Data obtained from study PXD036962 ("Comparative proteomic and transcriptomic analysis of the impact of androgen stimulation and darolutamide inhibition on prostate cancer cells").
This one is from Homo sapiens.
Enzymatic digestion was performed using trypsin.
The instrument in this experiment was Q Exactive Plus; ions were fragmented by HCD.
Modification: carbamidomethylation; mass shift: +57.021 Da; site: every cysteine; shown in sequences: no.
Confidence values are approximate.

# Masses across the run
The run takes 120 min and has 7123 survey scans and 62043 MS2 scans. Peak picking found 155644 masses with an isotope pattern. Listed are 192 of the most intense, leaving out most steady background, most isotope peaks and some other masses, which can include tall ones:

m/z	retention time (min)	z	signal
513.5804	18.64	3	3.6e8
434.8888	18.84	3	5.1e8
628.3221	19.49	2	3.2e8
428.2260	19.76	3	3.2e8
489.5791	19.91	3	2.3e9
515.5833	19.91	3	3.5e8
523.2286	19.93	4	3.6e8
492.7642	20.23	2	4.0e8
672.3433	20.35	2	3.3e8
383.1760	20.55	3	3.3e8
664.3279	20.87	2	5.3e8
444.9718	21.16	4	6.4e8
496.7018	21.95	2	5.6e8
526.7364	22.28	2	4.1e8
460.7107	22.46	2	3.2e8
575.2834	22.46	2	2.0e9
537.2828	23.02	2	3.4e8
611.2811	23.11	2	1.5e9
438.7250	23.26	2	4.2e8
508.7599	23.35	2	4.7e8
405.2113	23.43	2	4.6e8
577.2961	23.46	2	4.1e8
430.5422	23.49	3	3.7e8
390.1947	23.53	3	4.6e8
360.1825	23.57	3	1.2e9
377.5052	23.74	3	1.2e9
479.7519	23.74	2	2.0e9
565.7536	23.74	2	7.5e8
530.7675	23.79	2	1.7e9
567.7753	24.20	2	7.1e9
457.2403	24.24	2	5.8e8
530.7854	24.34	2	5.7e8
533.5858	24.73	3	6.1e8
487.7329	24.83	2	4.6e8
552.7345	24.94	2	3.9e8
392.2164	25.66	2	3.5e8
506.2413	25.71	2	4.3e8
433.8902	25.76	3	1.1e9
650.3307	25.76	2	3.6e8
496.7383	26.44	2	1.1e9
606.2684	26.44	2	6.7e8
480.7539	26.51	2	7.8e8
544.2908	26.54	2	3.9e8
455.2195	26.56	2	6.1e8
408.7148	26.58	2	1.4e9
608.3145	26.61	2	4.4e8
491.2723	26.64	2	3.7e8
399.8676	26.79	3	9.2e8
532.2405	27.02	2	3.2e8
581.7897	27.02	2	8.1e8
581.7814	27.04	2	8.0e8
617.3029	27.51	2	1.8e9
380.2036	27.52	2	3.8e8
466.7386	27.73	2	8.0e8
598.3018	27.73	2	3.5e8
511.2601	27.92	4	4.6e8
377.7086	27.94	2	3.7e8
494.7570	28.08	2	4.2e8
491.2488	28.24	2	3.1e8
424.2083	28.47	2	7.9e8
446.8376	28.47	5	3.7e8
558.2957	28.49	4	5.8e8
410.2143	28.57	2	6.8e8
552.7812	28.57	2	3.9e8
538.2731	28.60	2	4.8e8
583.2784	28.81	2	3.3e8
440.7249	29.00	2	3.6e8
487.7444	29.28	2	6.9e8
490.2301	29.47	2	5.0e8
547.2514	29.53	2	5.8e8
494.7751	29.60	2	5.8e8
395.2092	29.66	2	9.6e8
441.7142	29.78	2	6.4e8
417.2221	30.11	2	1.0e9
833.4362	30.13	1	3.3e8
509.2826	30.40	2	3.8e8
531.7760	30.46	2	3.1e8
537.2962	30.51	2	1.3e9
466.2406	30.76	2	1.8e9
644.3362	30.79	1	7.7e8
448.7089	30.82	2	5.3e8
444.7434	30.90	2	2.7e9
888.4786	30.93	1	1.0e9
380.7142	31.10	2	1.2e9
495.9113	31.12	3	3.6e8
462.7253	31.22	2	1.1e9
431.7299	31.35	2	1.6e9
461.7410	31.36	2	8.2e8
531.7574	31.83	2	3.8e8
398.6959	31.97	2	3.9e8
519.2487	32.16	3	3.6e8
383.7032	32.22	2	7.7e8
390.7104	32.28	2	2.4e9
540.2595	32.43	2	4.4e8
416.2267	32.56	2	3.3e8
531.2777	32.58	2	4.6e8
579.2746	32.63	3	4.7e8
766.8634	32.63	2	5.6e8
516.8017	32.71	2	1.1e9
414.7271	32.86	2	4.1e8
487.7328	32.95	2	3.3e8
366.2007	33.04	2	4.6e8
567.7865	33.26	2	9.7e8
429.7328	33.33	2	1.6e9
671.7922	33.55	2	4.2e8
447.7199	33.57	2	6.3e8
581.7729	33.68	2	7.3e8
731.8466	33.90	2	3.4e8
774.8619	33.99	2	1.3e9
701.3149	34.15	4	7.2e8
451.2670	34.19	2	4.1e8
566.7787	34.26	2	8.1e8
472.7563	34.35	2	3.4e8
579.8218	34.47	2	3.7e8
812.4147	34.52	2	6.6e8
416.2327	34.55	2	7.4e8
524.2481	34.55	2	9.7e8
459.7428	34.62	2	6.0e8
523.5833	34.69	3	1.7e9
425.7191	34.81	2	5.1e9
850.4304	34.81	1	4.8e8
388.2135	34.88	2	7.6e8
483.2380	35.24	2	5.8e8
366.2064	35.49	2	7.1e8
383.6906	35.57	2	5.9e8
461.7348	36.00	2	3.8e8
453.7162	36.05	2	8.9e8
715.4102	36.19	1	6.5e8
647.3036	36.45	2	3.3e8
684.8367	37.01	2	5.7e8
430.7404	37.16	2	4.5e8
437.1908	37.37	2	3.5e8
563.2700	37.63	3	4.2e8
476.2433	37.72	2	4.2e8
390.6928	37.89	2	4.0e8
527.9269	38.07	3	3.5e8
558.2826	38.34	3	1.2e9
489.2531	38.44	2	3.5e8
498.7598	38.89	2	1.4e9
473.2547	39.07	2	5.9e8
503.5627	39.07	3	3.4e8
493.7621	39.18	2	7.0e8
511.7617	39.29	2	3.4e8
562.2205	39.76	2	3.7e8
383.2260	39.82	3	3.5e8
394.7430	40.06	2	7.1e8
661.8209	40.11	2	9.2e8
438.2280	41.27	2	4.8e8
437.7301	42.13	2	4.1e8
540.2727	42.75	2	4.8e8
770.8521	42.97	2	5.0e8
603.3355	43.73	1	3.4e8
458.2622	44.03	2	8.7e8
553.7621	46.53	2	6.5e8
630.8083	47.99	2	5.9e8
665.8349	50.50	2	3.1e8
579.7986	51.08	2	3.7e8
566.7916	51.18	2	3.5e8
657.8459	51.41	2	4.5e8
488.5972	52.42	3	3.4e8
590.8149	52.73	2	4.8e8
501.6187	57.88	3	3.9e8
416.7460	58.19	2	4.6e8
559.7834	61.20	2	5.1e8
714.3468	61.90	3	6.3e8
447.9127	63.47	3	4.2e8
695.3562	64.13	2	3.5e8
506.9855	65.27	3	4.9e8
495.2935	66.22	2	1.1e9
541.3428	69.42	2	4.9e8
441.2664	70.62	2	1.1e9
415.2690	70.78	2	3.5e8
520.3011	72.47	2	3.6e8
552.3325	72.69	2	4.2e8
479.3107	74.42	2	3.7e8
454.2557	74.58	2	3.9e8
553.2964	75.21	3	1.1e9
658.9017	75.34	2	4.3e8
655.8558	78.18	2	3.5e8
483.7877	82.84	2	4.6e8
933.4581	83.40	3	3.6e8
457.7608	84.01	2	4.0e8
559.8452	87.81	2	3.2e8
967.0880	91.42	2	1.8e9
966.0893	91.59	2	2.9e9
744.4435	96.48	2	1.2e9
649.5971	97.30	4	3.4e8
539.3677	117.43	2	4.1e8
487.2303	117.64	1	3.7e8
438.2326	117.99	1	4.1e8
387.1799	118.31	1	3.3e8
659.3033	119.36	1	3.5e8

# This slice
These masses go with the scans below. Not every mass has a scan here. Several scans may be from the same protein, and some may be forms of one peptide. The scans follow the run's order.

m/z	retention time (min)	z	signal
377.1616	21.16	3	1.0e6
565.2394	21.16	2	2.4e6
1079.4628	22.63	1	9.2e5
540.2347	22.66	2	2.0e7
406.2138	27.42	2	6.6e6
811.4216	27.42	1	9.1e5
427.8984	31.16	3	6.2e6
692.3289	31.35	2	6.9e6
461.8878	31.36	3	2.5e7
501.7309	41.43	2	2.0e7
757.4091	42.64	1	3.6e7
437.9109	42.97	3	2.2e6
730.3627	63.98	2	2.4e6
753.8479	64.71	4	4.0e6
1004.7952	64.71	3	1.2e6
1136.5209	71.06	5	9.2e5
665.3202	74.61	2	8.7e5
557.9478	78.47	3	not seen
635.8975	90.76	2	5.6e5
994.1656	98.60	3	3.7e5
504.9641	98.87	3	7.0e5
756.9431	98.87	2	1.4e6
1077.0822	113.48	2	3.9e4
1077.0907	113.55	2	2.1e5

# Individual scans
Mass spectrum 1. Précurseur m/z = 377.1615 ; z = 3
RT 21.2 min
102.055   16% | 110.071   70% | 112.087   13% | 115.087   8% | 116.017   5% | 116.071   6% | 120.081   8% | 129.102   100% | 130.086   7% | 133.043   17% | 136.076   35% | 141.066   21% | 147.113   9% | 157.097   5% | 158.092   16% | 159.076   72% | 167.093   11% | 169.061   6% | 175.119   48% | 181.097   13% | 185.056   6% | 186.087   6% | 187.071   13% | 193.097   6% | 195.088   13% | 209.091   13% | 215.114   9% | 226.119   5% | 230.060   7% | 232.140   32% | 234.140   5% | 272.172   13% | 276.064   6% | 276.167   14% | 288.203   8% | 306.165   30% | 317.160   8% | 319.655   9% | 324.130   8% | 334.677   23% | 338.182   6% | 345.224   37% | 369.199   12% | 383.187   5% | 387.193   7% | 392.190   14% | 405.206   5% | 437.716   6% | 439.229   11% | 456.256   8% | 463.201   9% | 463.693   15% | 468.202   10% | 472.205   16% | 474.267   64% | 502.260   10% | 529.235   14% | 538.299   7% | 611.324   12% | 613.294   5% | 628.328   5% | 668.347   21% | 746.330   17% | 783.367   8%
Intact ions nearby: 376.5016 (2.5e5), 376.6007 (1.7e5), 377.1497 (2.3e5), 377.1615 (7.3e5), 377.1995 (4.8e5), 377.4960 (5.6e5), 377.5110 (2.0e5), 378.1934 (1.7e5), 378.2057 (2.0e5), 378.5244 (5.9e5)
Best match: DACDGHEIGR (confident)
Protein: Nuclear pore complex protein Nup205 (NUP205, Q92621)
Fragment ions:
a2 159.076
immonium H 110.071
y4 474.267
y1 175.119
y3 345.224
y2 232.140
y5^2 306.165
y6^2 334.677
y6 668.347
immonium C(cam) 133.043
y1-NH3 158.092
y8^2 472.205
immonium E 102.055
y8-NH3^2 463.693
y7^2 392.190
b2 187.071
immonium R-NH3 112.087
internal GH 195.088
y5 611.324
internal GH-CO 167.093
y2-NH3 215.114
y8-H2O^2 463.201
y7 783.367
internal GHE 324.130
y4-H2O 456.256
b2-H2O 169.061
internal CD 276.064
y7-H2O^2 383.187
Apparently also in the isolation window: GVVKDEPETR, 3+, precursor 377.20. Ions: b2 157.097, y2 276.167, y3 405.206, y4 502.260, b6 628.328, y6 746.330

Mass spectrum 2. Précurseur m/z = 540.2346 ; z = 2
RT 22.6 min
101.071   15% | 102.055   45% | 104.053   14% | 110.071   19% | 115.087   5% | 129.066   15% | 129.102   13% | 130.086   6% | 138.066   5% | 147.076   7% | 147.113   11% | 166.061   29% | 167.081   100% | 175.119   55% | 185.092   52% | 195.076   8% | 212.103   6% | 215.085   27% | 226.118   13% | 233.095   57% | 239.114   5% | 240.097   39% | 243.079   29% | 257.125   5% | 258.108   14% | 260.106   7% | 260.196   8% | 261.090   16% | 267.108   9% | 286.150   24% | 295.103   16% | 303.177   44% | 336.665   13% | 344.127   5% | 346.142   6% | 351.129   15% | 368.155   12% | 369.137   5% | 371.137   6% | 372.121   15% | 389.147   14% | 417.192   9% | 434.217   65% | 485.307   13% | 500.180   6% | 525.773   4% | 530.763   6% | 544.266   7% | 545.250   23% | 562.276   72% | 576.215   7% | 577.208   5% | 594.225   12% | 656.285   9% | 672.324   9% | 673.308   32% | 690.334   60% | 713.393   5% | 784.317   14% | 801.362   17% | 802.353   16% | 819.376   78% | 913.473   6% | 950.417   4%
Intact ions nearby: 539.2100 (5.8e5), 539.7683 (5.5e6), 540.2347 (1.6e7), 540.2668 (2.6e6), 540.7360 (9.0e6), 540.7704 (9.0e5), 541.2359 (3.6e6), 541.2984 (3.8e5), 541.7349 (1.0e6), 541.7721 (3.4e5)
Best match: EMEQQMQR (confident)
Protein: Carnitine O-palmitoyltransferase 1, liver isoform (CPT1A, P50416)
Fragment ions:
y6 819.376
y4 562.276
y3 434.217
y5 690.334
a2 233.095
y1 175.119
a1 102.055
y2 303.177
internal EQ-H2O 240.097
y5-NH3 673.308
b2-H2O 243.079
y2-NH3 286.150
y4-NH3 545.250
y6-H2O 801.362
y6-NH3 802.353
b2 261.090
immonium Q 101.071
b3-H2O 372.121
immonium M 104.053
internal EQ 258.108
internal MEQ 389.147
y3-NH3 417.192
y4-H2O 544.266
internal QM 260.106
internal MEQ-H2O 371.137
b4-H2O 500.180
internal QQ 257.125
y7 950.417

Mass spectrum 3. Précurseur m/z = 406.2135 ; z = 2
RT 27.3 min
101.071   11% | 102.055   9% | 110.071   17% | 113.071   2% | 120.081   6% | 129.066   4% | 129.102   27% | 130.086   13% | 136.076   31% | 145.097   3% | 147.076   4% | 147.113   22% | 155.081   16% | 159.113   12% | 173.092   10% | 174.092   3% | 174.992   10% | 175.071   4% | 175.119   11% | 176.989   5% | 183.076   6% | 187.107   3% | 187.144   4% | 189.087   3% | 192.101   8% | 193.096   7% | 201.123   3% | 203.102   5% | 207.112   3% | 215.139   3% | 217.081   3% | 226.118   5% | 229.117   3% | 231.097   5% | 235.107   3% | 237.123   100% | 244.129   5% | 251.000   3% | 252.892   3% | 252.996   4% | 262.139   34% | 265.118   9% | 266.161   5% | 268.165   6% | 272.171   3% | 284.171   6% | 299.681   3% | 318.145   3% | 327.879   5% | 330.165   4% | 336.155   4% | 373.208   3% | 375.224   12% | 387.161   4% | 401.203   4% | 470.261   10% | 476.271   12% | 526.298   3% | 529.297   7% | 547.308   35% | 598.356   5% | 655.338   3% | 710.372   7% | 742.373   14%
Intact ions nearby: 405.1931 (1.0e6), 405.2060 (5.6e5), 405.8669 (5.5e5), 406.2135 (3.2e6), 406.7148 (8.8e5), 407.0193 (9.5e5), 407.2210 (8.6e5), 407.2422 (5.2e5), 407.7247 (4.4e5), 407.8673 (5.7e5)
Best match: TYATIDK (confident)
Protein: Conserved oligomeric Golgi complex subunit 2 (COG2, Q14746)
Fragment ions:
a2 237.123
y5 547.308
y2 262.139
immonium Y 136.076
y1-H2O 129.102
y1 147.113
internal AT-H2O 155.081
y1-NH3 130.086
y4 476.271
y3 375.224
internal AT 173.092
b2 265.118
y5-H2O 529.297
y6 710.372
y2-H2O 244.129
b3 336.155
internal ATID 401.203
internal TI-CO 187.144
internal TID 330.165
internal YA-CO 207.112
b3-H2O 318.145
internal YA 235.107
internal ID 229.117
internal AT-CO 145.097
internal ID-CO 201.123
internal TI 215.139

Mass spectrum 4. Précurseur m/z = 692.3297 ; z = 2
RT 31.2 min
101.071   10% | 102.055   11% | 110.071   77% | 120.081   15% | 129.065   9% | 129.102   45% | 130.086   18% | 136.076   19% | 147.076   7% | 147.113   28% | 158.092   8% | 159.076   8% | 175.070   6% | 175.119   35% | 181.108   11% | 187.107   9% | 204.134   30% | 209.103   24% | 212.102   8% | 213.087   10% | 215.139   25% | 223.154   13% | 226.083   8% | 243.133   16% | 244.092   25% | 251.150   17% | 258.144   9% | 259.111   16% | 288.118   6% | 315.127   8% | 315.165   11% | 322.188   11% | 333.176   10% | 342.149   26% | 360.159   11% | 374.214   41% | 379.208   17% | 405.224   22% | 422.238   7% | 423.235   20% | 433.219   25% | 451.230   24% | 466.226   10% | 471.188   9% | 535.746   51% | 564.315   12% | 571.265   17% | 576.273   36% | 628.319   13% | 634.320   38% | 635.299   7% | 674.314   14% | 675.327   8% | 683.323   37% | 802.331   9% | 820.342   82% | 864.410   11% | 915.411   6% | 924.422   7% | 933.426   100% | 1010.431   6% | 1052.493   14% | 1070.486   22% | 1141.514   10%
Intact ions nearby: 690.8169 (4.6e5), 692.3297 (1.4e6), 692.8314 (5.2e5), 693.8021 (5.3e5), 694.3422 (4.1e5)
Best match: ELAHLEDSDQAR (confident)
Protein: Disco-interacting protein 2 homolog A (DIP2A, Q14689)
Fragment ions:
y8 933.426
y7 820.342
immonium H 110.071
y9^2 535.746
y3 374.214
precursor-H2O^2 683.323
y5 576.273
y1 175.119
internal DQ 244.092
a2 215.139
b4-H2O 433.219
b4 451.230
internal AH 209.103
y9 1070.486
a4 423.235
y10^2 571.265
internal HL 251.150
b2 243.133
internal HL-CO 223.154
b5 564.315
internal AH-CO 181.108
a1 102.055
internal LAH 322.188
immonium Q 101.071
y10 1141.514
y7-H2O 802.331
y1-NH3 158.092
internal DQA 315.127
y8-H2O 915.411

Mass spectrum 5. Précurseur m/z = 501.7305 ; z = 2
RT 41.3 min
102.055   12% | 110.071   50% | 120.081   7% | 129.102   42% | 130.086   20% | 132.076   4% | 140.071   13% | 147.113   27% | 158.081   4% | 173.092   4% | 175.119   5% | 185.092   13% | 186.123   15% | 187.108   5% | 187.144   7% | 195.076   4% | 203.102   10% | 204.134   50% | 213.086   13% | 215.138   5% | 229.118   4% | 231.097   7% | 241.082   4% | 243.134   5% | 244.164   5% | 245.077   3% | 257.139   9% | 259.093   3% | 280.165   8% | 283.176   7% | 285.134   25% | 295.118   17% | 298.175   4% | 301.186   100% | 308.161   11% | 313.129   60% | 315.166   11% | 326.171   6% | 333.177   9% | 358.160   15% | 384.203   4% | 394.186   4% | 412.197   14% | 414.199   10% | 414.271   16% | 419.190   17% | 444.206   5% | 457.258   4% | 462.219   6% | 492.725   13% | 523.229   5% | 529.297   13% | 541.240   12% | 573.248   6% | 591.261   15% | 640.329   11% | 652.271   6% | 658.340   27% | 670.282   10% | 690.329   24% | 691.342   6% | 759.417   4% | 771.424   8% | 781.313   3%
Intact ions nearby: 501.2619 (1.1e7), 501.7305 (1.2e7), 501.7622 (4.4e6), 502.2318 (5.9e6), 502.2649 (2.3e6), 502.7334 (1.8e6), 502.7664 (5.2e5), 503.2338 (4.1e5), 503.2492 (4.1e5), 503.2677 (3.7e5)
Best match: [+27.9949]-FHVEEEGK (fairly confident)
Protein: Phosphoglycerate kinase 1 (PGK1, P00558) (or a close relative)
Fragment ions:
b2 313.129
immonium H 110.071
y2 204.134
y1-H2O 129.102
y1 147.113
a2 285.134
y6 690.329
y1-NH3 130.086
b2-H2O 295.118
y2-H2O 186.123
y5 591.261
internal VEE 358.160
b3 412.197
precursor-H2O^2 492.725
b4 541.240
immonium E 102.055
y3-H2O 315.166
y7^2 414.199
b5 670.282
y3 333.177
internal EE-CO 231.097
immonium F 120.081
y4 462.219
y5-H2O 573.248
b5-H2O 652.271
b4-H2O 523.229
y2-NH3 187.108
y4-H2O 444.206
a3 384.203
b3-H2O 394.186
internal EE-H2O 241.082
internal VE 229.118
b6-H2O 781.313
internal EE 259.093

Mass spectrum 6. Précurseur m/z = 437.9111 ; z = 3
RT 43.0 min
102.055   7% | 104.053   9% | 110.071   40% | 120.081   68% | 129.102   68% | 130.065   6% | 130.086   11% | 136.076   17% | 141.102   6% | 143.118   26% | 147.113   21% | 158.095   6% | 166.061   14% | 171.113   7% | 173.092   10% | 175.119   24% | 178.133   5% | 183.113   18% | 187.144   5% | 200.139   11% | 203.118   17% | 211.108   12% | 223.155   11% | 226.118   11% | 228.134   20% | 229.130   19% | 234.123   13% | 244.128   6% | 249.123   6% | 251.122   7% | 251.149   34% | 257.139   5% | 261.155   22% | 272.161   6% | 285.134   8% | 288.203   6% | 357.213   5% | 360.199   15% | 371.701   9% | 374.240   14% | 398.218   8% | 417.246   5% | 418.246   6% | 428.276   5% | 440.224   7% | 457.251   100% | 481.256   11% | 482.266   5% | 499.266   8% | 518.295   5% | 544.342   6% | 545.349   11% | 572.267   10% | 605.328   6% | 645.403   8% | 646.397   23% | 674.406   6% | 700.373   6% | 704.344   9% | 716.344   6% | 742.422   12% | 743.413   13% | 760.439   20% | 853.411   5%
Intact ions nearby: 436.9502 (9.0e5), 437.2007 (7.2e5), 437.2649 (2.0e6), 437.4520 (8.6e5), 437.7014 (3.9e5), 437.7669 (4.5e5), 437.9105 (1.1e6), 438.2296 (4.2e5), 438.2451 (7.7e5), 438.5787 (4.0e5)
Best match: LHFTIKDPANR (confident)
Protein: Lysosomal alpha-glucosidase (GAA, P10253)
Fragment ions:
y4 457.251
immonium F 120.081
immonium H 110.071
b2 251.149
y1 175.119
y4^2 229.130
y3 360.199
a2 223.155
b4-H2O 481.256
b3 398.218
b4 499.266
y4-NH3 440.224
y6 700.373
y1-NH3 158.095
internal IKD 357.213

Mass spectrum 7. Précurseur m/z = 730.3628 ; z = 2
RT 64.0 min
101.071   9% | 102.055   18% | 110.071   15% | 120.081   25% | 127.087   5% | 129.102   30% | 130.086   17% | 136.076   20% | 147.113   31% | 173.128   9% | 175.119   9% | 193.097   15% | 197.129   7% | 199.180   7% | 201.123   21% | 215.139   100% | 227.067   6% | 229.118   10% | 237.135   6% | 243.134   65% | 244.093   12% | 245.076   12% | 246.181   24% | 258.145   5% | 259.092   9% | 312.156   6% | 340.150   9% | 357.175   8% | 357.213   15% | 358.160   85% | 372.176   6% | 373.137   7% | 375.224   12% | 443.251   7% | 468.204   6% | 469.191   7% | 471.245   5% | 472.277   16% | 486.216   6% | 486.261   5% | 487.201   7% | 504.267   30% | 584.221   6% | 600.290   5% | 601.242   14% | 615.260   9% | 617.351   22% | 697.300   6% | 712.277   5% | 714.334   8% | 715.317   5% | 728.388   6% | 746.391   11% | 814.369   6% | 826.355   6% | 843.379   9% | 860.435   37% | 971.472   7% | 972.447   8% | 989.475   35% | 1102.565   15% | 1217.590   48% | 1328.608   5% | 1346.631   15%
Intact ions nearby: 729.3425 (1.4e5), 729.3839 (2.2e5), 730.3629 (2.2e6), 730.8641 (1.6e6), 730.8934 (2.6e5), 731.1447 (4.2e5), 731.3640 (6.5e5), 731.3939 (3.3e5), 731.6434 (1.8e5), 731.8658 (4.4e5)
Best match: IEDLENEIEEVK (confident)
Protein: Centromere protein H (CENPH, Q9H3R5)
Fragment ions:
a2 215.139
b3 358.160
b2 243.134
y10 1217.590
y7 860.435
y8 989.475
y1 147.113
y4 504.267
y1-H2O 129.102
y2 246.181
y5 617.351
internal DL-CO 201.123
immonium E 102.055
y1-NH3 130.086
y3-H2O 357.213
y9 1102.565
y11 1346.631
y3 375.224
internal EN 244.093
internal ED 245.076
y6 746.391
internal DL 229.118
b3-H2O 340.150
b7 843.379
internal EE 259.092
y8-NH3 972.447
b6 714.334
internal LEN 357.175
a4 443.251
y8-H2O 971.472
internal ENE 373.137
internal EDLE 487.201
internal LENE 486.216
internal EIE 372.176
y6-H2O 728.388
b6-NH3 697.300
internal ED-H2O 227.067
b4 471.245
b5 600.290

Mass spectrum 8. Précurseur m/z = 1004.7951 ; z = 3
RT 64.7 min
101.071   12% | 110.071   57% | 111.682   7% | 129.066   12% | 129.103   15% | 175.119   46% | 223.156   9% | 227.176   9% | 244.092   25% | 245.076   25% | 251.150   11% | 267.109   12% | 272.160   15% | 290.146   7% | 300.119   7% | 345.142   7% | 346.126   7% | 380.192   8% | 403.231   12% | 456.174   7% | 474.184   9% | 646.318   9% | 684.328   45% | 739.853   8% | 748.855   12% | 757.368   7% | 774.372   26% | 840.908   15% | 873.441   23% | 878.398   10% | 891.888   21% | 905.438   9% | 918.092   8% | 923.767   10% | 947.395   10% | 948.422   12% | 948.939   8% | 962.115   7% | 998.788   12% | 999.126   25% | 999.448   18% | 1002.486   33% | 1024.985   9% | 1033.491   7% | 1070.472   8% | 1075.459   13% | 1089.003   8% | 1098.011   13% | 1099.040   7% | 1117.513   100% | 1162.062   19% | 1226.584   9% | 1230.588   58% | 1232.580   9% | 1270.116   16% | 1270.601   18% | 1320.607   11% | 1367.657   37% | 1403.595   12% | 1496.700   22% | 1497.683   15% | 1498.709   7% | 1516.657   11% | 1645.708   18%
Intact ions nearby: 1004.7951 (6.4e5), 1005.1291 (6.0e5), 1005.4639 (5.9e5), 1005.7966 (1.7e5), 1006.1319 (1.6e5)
Best match: GADETSEKEQQEAIEHIDEVQNEIDR (confident)
Protein: a variant or close relative of Protein SET (SET, Q01105)
Fragment ions:
y9 1117.513
y10 1230.588
immonium H 110.071
y1 175.119
y11^2 684.328
y11 1367.657
y8 1002.486
y6 774.372
b3 244.092
internal DE 245.076
precursor-NH3^3 999.126
y7 873.441
y12 1496.700
b16^2 891.888
y19^2 1162.062
b15 1645.708
y21^2 1270.116
y14^2 840.908
y18^2 1098.011
b10 1075.459
b2 129.066
y3 403.231
b13 1403.595
y12^2 748.855
a2 101.071
precursor-H2O^3 998.788
b17^2 948.422
internal EH 267.109
internal HI 251.150
b14 1516.657
y22^2 1320.607
y23^3 923.767
b9 947.395
y20^2 1226.584
y5 646.318
internal HI-CO 223.156
y17-NH3^2 1024.985
y15^2 905.438
b5 474.184
internal IEH 380.192
b19^2 1070.472
y12-H2O^2 739.853
y18-H2O^2 1089.003
b5-H2O 456.174
y2 290.146
y17^2 1033.491
internal DET 346.126

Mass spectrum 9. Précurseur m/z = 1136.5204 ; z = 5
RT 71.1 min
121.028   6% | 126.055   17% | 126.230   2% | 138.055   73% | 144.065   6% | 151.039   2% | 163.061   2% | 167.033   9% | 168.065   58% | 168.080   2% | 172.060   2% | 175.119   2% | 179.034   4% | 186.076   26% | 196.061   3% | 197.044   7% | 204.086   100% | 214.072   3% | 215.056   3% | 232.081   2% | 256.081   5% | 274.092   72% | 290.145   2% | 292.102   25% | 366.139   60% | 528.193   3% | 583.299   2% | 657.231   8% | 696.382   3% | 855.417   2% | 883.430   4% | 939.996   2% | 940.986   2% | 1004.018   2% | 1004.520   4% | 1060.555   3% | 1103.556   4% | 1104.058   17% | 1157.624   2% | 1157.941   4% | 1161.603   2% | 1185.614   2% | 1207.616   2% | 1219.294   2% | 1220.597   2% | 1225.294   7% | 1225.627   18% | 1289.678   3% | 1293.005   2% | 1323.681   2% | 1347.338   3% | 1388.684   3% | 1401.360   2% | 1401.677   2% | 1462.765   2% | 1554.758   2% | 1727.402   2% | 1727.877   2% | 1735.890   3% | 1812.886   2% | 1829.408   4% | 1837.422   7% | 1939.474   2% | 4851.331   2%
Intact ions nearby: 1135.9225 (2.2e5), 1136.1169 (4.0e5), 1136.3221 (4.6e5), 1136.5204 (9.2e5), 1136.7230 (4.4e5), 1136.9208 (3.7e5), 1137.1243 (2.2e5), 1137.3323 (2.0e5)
Best match: GFQHLLHTLNQPNHQLQLTTGNGLFINESAK carrying about 2206 Da of N-glycan of unsettled composition, taking the precursor as the M+2 isotope peak (fairly confident)
Protein: Alpha-1-antiproteinase (SERPINA1, P34955, Bos taurus), a common contaminant
Fragment ions:
HexNAc 204.086
HexNAc fragment 138.055
NeuAc-H2O 274.092
HexHexNAc 366.139
HexNAc-2H2O 168.065
HexNAc-H2O 186.076
NeuAc 292.102
Y1^3+i 1225.627
HexHexNAcNeuAc 657.231
Y1^2 1837.422
Y1^3 1225.294
HexNAc fragment 144.065
b17^2+i 1004.520
Hex2HexNAc 528.193
b18^2 1060.555
Y0^2 1735.890
b6 696.382
b11 1289.678
b5 583.299
Y2^3 1293.005
b16^2 939.996
b17^2 1004.018
b10 1161.603
b24-NH3^2 1323.681
Y0^3 1157.624

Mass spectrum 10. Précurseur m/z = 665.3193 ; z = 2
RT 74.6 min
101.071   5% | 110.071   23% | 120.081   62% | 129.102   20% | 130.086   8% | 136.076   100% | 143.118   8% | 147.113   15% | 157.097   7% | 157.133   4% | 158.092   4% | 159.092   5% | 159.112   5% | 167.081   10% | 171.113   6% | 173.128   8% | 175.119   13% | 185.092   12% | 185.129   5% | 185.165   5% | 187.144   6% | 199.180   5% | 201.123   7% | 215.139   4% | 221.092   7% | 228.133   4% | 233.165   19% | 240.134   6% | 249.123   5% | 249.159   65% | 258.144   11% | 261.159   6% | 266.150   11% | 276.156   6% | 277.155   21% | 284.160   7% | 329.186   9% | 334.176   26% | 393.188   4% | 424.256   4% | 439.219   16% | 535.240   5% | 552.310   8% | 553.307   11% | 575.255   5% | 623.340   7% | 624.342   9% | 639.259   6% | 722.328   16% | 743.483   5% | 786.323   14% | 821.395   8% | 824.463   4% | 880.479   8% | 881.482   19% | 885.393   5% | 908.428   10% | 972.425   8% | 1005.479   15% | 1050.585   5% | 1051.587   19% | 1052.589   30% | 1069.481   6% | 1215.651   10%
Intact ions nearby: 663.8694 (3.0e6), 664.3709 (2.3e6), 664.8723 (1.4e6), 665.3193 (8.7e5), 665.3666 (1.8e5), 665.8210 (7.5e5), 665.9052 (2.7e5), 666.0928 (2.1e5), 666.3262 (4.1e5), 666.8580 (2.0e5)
Best match: FLPSVFMDAM[+15.9949]R (fairly confident); alternatively FLPSVFM[+15.9949]DAMR (doubtful)
Protein: DnaJ homolog subfamily C member 13 (DNAJC13, O75165)
Fragment ions, assuming the first:
immonium F 120.081
a2 233.165
y6-CH4SO 722.328
y9-CH4SO 1005.479
y6 786.323
y1 175.119
y8-CH4SO 908.428
y8 972.425
y7-CH4SO 821.395
y5 639.259
b2 261.159
y9 1069.481
y5-CH4SO 575.255
y9^2 535.240
y7 885.393
y3 393.188
y1-NH3 158.092

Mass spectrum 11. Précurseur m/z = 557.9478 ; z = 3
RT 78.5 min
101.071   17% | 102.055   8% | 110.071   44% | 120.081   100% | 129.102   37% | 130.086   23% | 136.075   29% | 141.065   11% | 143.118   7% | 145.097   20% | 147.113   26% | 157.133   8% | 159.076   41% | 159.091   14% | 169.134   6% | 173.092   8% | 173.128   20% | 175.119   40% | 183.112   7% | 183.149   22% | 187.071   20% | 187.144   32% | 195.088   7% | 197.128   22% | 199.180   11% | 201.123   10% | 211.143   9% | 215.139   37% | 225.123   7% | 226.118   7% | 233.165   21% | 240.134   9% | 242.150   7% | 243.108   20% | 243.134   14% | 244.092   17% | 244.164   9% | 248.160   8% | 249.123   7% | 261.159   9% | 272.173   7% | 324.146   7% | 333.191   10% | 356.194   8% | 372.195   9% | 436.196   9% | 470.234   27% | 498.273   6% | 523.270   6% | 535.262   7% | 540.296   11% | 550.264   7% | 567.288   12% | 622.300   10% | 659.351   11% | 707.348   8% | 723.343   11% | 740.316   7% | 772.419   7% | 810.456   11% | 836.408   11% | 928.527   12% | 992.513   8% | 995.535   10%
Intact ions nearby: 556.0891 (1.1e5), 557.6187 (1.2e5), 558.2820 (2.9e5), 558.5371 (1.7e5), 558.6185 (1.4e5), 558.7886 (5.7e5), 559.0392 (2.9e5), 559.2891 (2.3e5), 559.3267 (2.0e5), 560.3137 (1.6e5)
Best match: DAGLWHGVLTSVM[+15.9949]NR (confident)
Protein: Disco-interacting protein 2 homolog A (DIP2A, Q14689)
Fragment ions:
immonium H 110.071
a2 159.076
y1 175.119
b2 187.071
b3 244.092
immonium W 159.091
y6 723.343
b8 836.408
y5 622.300
y3 436.196
y9 992.513
y4 535.262
internal AGL 242.150

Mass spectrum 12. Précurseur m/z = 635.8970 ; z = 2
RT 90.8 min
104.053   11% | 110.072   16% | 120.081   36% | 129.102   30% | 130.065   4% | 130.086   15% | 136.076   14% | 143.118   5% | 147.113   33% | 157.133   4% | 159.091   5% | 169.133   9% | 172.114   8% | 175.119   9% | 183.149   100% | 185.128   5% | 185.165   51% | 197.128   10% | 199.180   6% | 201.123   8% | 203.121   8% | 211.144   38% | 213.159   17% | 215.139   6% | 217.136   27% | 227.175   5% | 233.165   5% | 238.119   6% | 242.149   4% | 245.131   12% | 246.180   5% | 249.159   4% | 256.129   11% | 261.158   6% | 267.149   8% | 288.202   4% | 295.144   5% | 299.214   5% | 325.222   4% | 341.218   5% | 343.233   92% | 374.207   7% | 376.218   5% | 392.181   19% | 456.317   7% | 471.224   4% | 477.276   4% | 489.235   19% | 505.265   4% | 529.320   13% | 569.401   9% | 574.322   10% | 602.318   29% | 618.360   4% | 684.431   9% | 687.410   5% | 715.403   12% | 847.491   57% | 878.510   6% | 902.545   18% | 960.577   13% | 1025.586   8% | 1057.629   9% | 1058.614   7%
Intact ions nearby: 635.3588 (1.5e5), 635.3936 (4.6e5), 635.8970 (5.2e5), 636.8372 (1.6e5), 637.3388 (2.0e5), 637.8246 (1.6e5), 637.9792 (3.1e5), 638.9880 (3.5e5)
Best match: TIKIMEVPVIK (confident)
Protein: Protein ECT2 (ECT2, Q9H8V3)
Fragment ions:
b3 343.233
y1 147.113
y1-H2O 129.102
y1-NH3 130.086
immonium M 104.053
b2-H2O 197.128
y6 684.431
b4 456.317
b2 215.139
b3-H2O 325.222

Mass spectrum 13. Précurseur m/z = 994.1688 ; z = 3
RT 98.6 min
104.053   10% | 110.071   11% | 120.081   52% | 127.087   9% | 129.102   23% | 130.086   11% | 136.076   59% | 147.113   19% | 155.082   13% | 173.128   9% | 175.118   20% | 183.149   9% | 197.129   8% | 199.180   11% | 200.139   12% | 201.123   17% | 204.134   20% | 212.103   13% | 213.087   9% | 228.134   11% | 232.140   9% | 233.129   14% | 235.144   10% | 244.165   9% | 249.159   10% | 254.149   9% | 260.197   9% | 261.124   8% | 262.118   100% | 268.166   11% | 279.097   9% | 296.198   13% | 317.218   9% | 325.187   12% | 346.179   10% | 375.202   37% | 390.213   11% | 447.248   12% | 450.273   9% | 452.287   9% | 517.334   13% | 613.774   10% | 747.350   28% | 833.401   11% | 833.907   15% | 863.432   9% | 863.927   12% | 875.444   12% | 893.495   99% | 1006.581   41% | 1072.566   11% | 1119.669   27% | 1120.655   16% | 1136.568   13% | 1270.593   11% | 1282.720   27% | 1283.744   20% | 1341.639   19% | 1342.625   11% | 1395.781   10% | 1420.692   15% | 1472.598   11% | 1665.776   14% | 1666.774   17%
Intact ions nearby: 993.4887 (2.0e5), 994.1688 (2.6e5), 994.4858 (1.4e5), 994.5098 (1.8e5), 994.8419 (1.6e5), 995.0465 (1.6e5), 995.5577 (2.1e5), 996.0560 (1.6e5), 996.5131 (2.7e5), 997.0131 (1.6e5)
Best match: GPLM[+15.9949]VNSNYYAMDLLYILPTHIQAAR (tentative); alternatively GPLMVNSNYYAM[+15.9949]DLLYILPTHIQAAR (doubtful)
Protein: Carnitine O-palmitoyltransferase 1, liver isoform (CPT1A, P50416)
Fragment ions, assuming the first:
y8 893.495
immonium Y 136.076
y9 1006.581
y11 1282.720
y10 1119.669
y1 175.118
b2 155.082
y8^2 447.248
b3 268.166
immonium H 110.071
b13 1472.598
y7-NH3^2 390.213
immonium M 104.053
b5-CH4SO 450.273
a2 127.087

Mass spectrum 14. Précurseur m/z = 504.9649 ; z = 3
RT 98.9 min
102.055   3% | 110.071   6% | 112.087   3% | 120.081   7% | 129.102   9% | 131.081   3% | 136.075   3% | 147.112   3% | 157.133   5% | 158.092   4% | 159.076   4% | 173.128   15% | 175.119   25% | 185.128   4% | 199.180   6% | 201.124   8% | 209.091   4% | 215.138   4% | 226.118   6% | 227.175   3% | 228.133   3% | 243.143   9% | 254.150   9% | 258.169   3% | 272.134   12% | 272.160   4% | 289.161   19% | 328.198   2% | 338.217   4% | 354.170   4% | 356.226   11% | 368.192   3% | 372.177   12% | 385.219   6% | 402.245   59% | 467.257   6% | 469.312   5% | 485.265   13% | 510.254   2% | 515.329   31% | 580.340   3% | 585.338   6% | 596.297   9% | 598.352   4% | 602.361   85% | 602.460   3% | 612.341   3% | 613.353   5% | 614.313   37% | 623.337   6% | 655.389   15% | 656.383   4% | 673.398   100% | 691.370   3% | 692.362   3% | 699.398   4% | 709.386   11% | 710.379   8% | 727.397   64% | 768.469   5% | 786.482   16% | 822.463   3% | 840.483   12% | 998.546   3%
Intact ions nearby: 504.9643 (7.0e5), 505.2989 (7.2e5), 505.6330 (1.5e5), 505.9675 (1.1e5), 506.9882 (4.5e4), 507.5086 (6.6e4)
Best match: NKIEELLASLLNR (confident)
Protein: DNA polymerase iota (POLI, Q9UNA4)
Fragment ions:
y6 673.398
y5 602.361
b6 727.397
y3 402.245
b5 614.313
y4 515.329
y1 175.119
y2 289.161
y7 786.482
internal SL-CO 173.128
y6-H2O 655.389
internal IEE 372.177
b7 840.483
y2-NH3 272.134
b6-H2O 709.386
b3 356.226
b2 243.143
b5-H2O 596.297
internal LAS-H2O 254.150
internal SL 201.124
internal LL-CO 199.180
b4-H2O 467.257
y3-NH3 385.219
b2-NH3 226.118
y5-NH3 585.338
y7-H2O 768.469
internal LA-CO 157.133
internal LA 185.128
y1-NH3 158.092
b3-H2O 338.217
a6 699.398
internal LAS 272.160
internal AS 159.076
y4^2 258.169
internal LN 228.133
internal LL 227.175
immonium E 102.055
b7-H2O 822.463
immonium R-NH3 112.087
internal AS-CO 131.081
b9 998.546
y6-H2O^2 328.198

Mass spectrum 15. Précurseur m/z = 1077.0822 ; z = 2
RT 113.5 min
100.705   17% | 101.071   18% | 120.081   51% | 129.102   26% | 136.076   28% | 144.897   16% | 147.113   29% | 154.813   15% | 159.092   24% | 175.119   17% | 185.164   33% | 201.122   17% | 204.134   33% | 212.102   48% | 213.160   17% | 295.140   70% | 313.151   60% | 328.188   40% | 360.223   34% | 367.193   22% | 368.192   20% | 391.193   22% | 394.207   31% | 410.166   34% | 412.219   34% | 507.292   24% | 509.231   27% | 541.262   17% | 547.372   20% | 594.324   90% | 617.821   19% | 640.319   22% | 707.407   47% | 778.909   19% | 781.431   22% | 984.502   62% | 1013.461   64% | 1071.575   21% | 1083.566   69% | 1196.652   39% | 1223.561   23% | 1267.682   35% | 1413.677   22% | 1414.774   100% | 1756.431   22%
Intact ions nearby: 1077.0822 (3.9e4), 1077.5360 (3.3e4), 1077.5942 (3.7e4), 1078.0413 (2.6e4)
Best match: VLDPNTVFALVNYISFK[+27.9949]GK (fairly confident)
Protein: Alpha-1-antiproteinase (SERPINA1, P34955, Bos taurus), a common contaminant
Fragment ions:
y12 1414.774
y5 594.324
internal PNT-H2O 295.140
y9 1083.566
y8 984.502
internal PNT 313.151
immonium F 120.081
internal PN 212.102
y6 707.407
b3 328.188
y10 1196.652
y11 1267.682
y3 360.223
internal PNTV 412.219
a2 185.164
y2 204.134
y1 147.113
immonium Y 136.076
y1-H2O 129.102
y4 507.292
b6 640.319
b2 213.160
internal TV 201.122

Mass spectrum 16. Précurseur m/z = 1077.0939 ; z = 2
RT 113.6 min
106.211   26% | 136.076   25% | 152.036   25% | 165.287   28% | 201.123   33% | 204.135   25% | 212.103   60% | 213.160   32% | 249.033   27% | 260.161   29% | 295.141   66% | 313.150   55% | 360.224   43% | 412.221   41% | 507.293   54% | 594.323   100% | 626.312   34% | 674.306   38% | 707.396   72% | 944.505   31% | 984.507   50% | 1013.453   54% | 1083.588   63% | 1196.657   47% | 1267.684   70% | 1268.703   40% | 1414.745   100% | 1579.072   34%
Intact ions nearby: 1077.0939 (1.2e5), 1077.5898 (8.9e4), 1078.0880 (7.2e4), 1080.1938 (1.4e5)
The same precursor as scan 15 and at about the same time. Recurring here: that scan's y4, y5, y6, y8, y9, y10, y11 and y12.
Best match: VLDPNTVFALVNYISFK[+27.9949]GK (fairly confident)
Protein: Alpha-1-antiproteinase (SERPINA1, P34955, Bos taurus), a common contaminant
Fragment ions:
y5 594.323
y12 1414.745
y6 707.396
y11 1267.684
internal PNT-H2O 295.141
y9 1083.588
internal PN 212.103
internal PNT 313.150
y4 507.293
y8 984.507
y10 1196.657
y3 360.224
internal PNTV 412.221
internal TV 201.123
b2 213.160
immonium Y 136.076
y2 204.135

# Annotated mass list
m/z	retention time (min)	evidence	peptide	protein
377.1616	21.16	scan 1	DACDGHEIGR	NUP205
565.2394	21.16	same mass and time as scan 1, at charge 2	DACDGHEIGR	NUP205
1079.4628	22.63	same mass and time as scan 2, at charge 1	EMEQQMQR	CPT1A
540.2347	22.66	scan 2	EMEQQMQR	CPT1A
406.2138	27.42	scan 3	TYATIDK	COG2
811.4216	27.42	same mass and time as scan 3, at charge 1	TYATIDK	COG2
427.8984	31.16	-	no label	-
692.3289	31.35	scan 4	ELAHLEDSDQAR	DIP2A
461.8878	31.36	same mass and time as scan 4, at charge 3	ELAHLEDSDQAR	DIP2A
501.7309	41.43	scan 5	[+27.9949]-FHVEEEGK	PGK1 (or a close relative)
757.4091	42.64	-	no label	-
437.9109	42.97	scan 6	LHFTIKDPANR	GAA
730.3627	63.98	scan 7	IEDLENEIEEVK	CENPH
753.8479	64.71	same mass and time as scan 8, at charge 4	GADETSEKEQQEAIEHIDEVQNEIDR	a variant or close relative of SET
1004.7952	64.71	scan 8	GADETSEKEQQEAIEHIDEVQNEIDR	a variant or close relative of SET
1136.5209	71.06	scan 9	GFQHLLHTLNQPNHQLQLTTGNGLFINESAK carrying about 2206 Da of N-glycan of unsettled composition, taking the precursor as the M+2 isotope peak	SERPINA1 of Bos taurus, a contaminant
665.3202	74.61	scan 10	FLPSVFMDAM[+15.9949]R (site uncertain)	DNAJC13
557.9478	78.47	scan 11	DAGLWHGVLTSVM[+15.9949]NR	DIP2A
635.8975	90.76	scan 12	TIKIMEVPVIK	ECT2
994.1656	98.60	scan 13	GPLM[+15.9949]VNSNYYAMDLLYILPTHIQAAR (site uncertain)	CPT1A
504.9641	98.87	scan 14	NKIEELLASLLNR	POLI
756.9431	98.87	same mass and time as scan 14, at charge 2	NKIEELLASLLNR	POLI
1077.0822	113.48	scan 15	VLDPNTVFALVNYISFK[+27.9949]GK	SERPINA1 of Bos taurus, a contaminant
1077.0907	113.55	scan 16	VLDPNTVFALVNYISFK[+27.9949]GK	SERPINA1 of Bos taurus, a contaminant

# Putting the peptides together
- Scans 2 and 13: 2 peptides of Carnitine O-palmitoyltransferase 1, liver isoform (CPT1A, P50416). These scans cover residues 246-271 and 358-365 of its 773 residues.
- Scans 4 and 11: 2 peptides of Disco-interacting protein 2 homolog A (DIP2A, Q14689). These scans cover residues 560-574 and 971-982 of its 1571 residues.
- Scans 9, 15 and 16: 2 peptides of Alpha-1-antiproteinase (SERPINA1, P34955, Bos taurus), a common contaminant. These scans cover residues 117-147 and 197-215 of its 416 residues.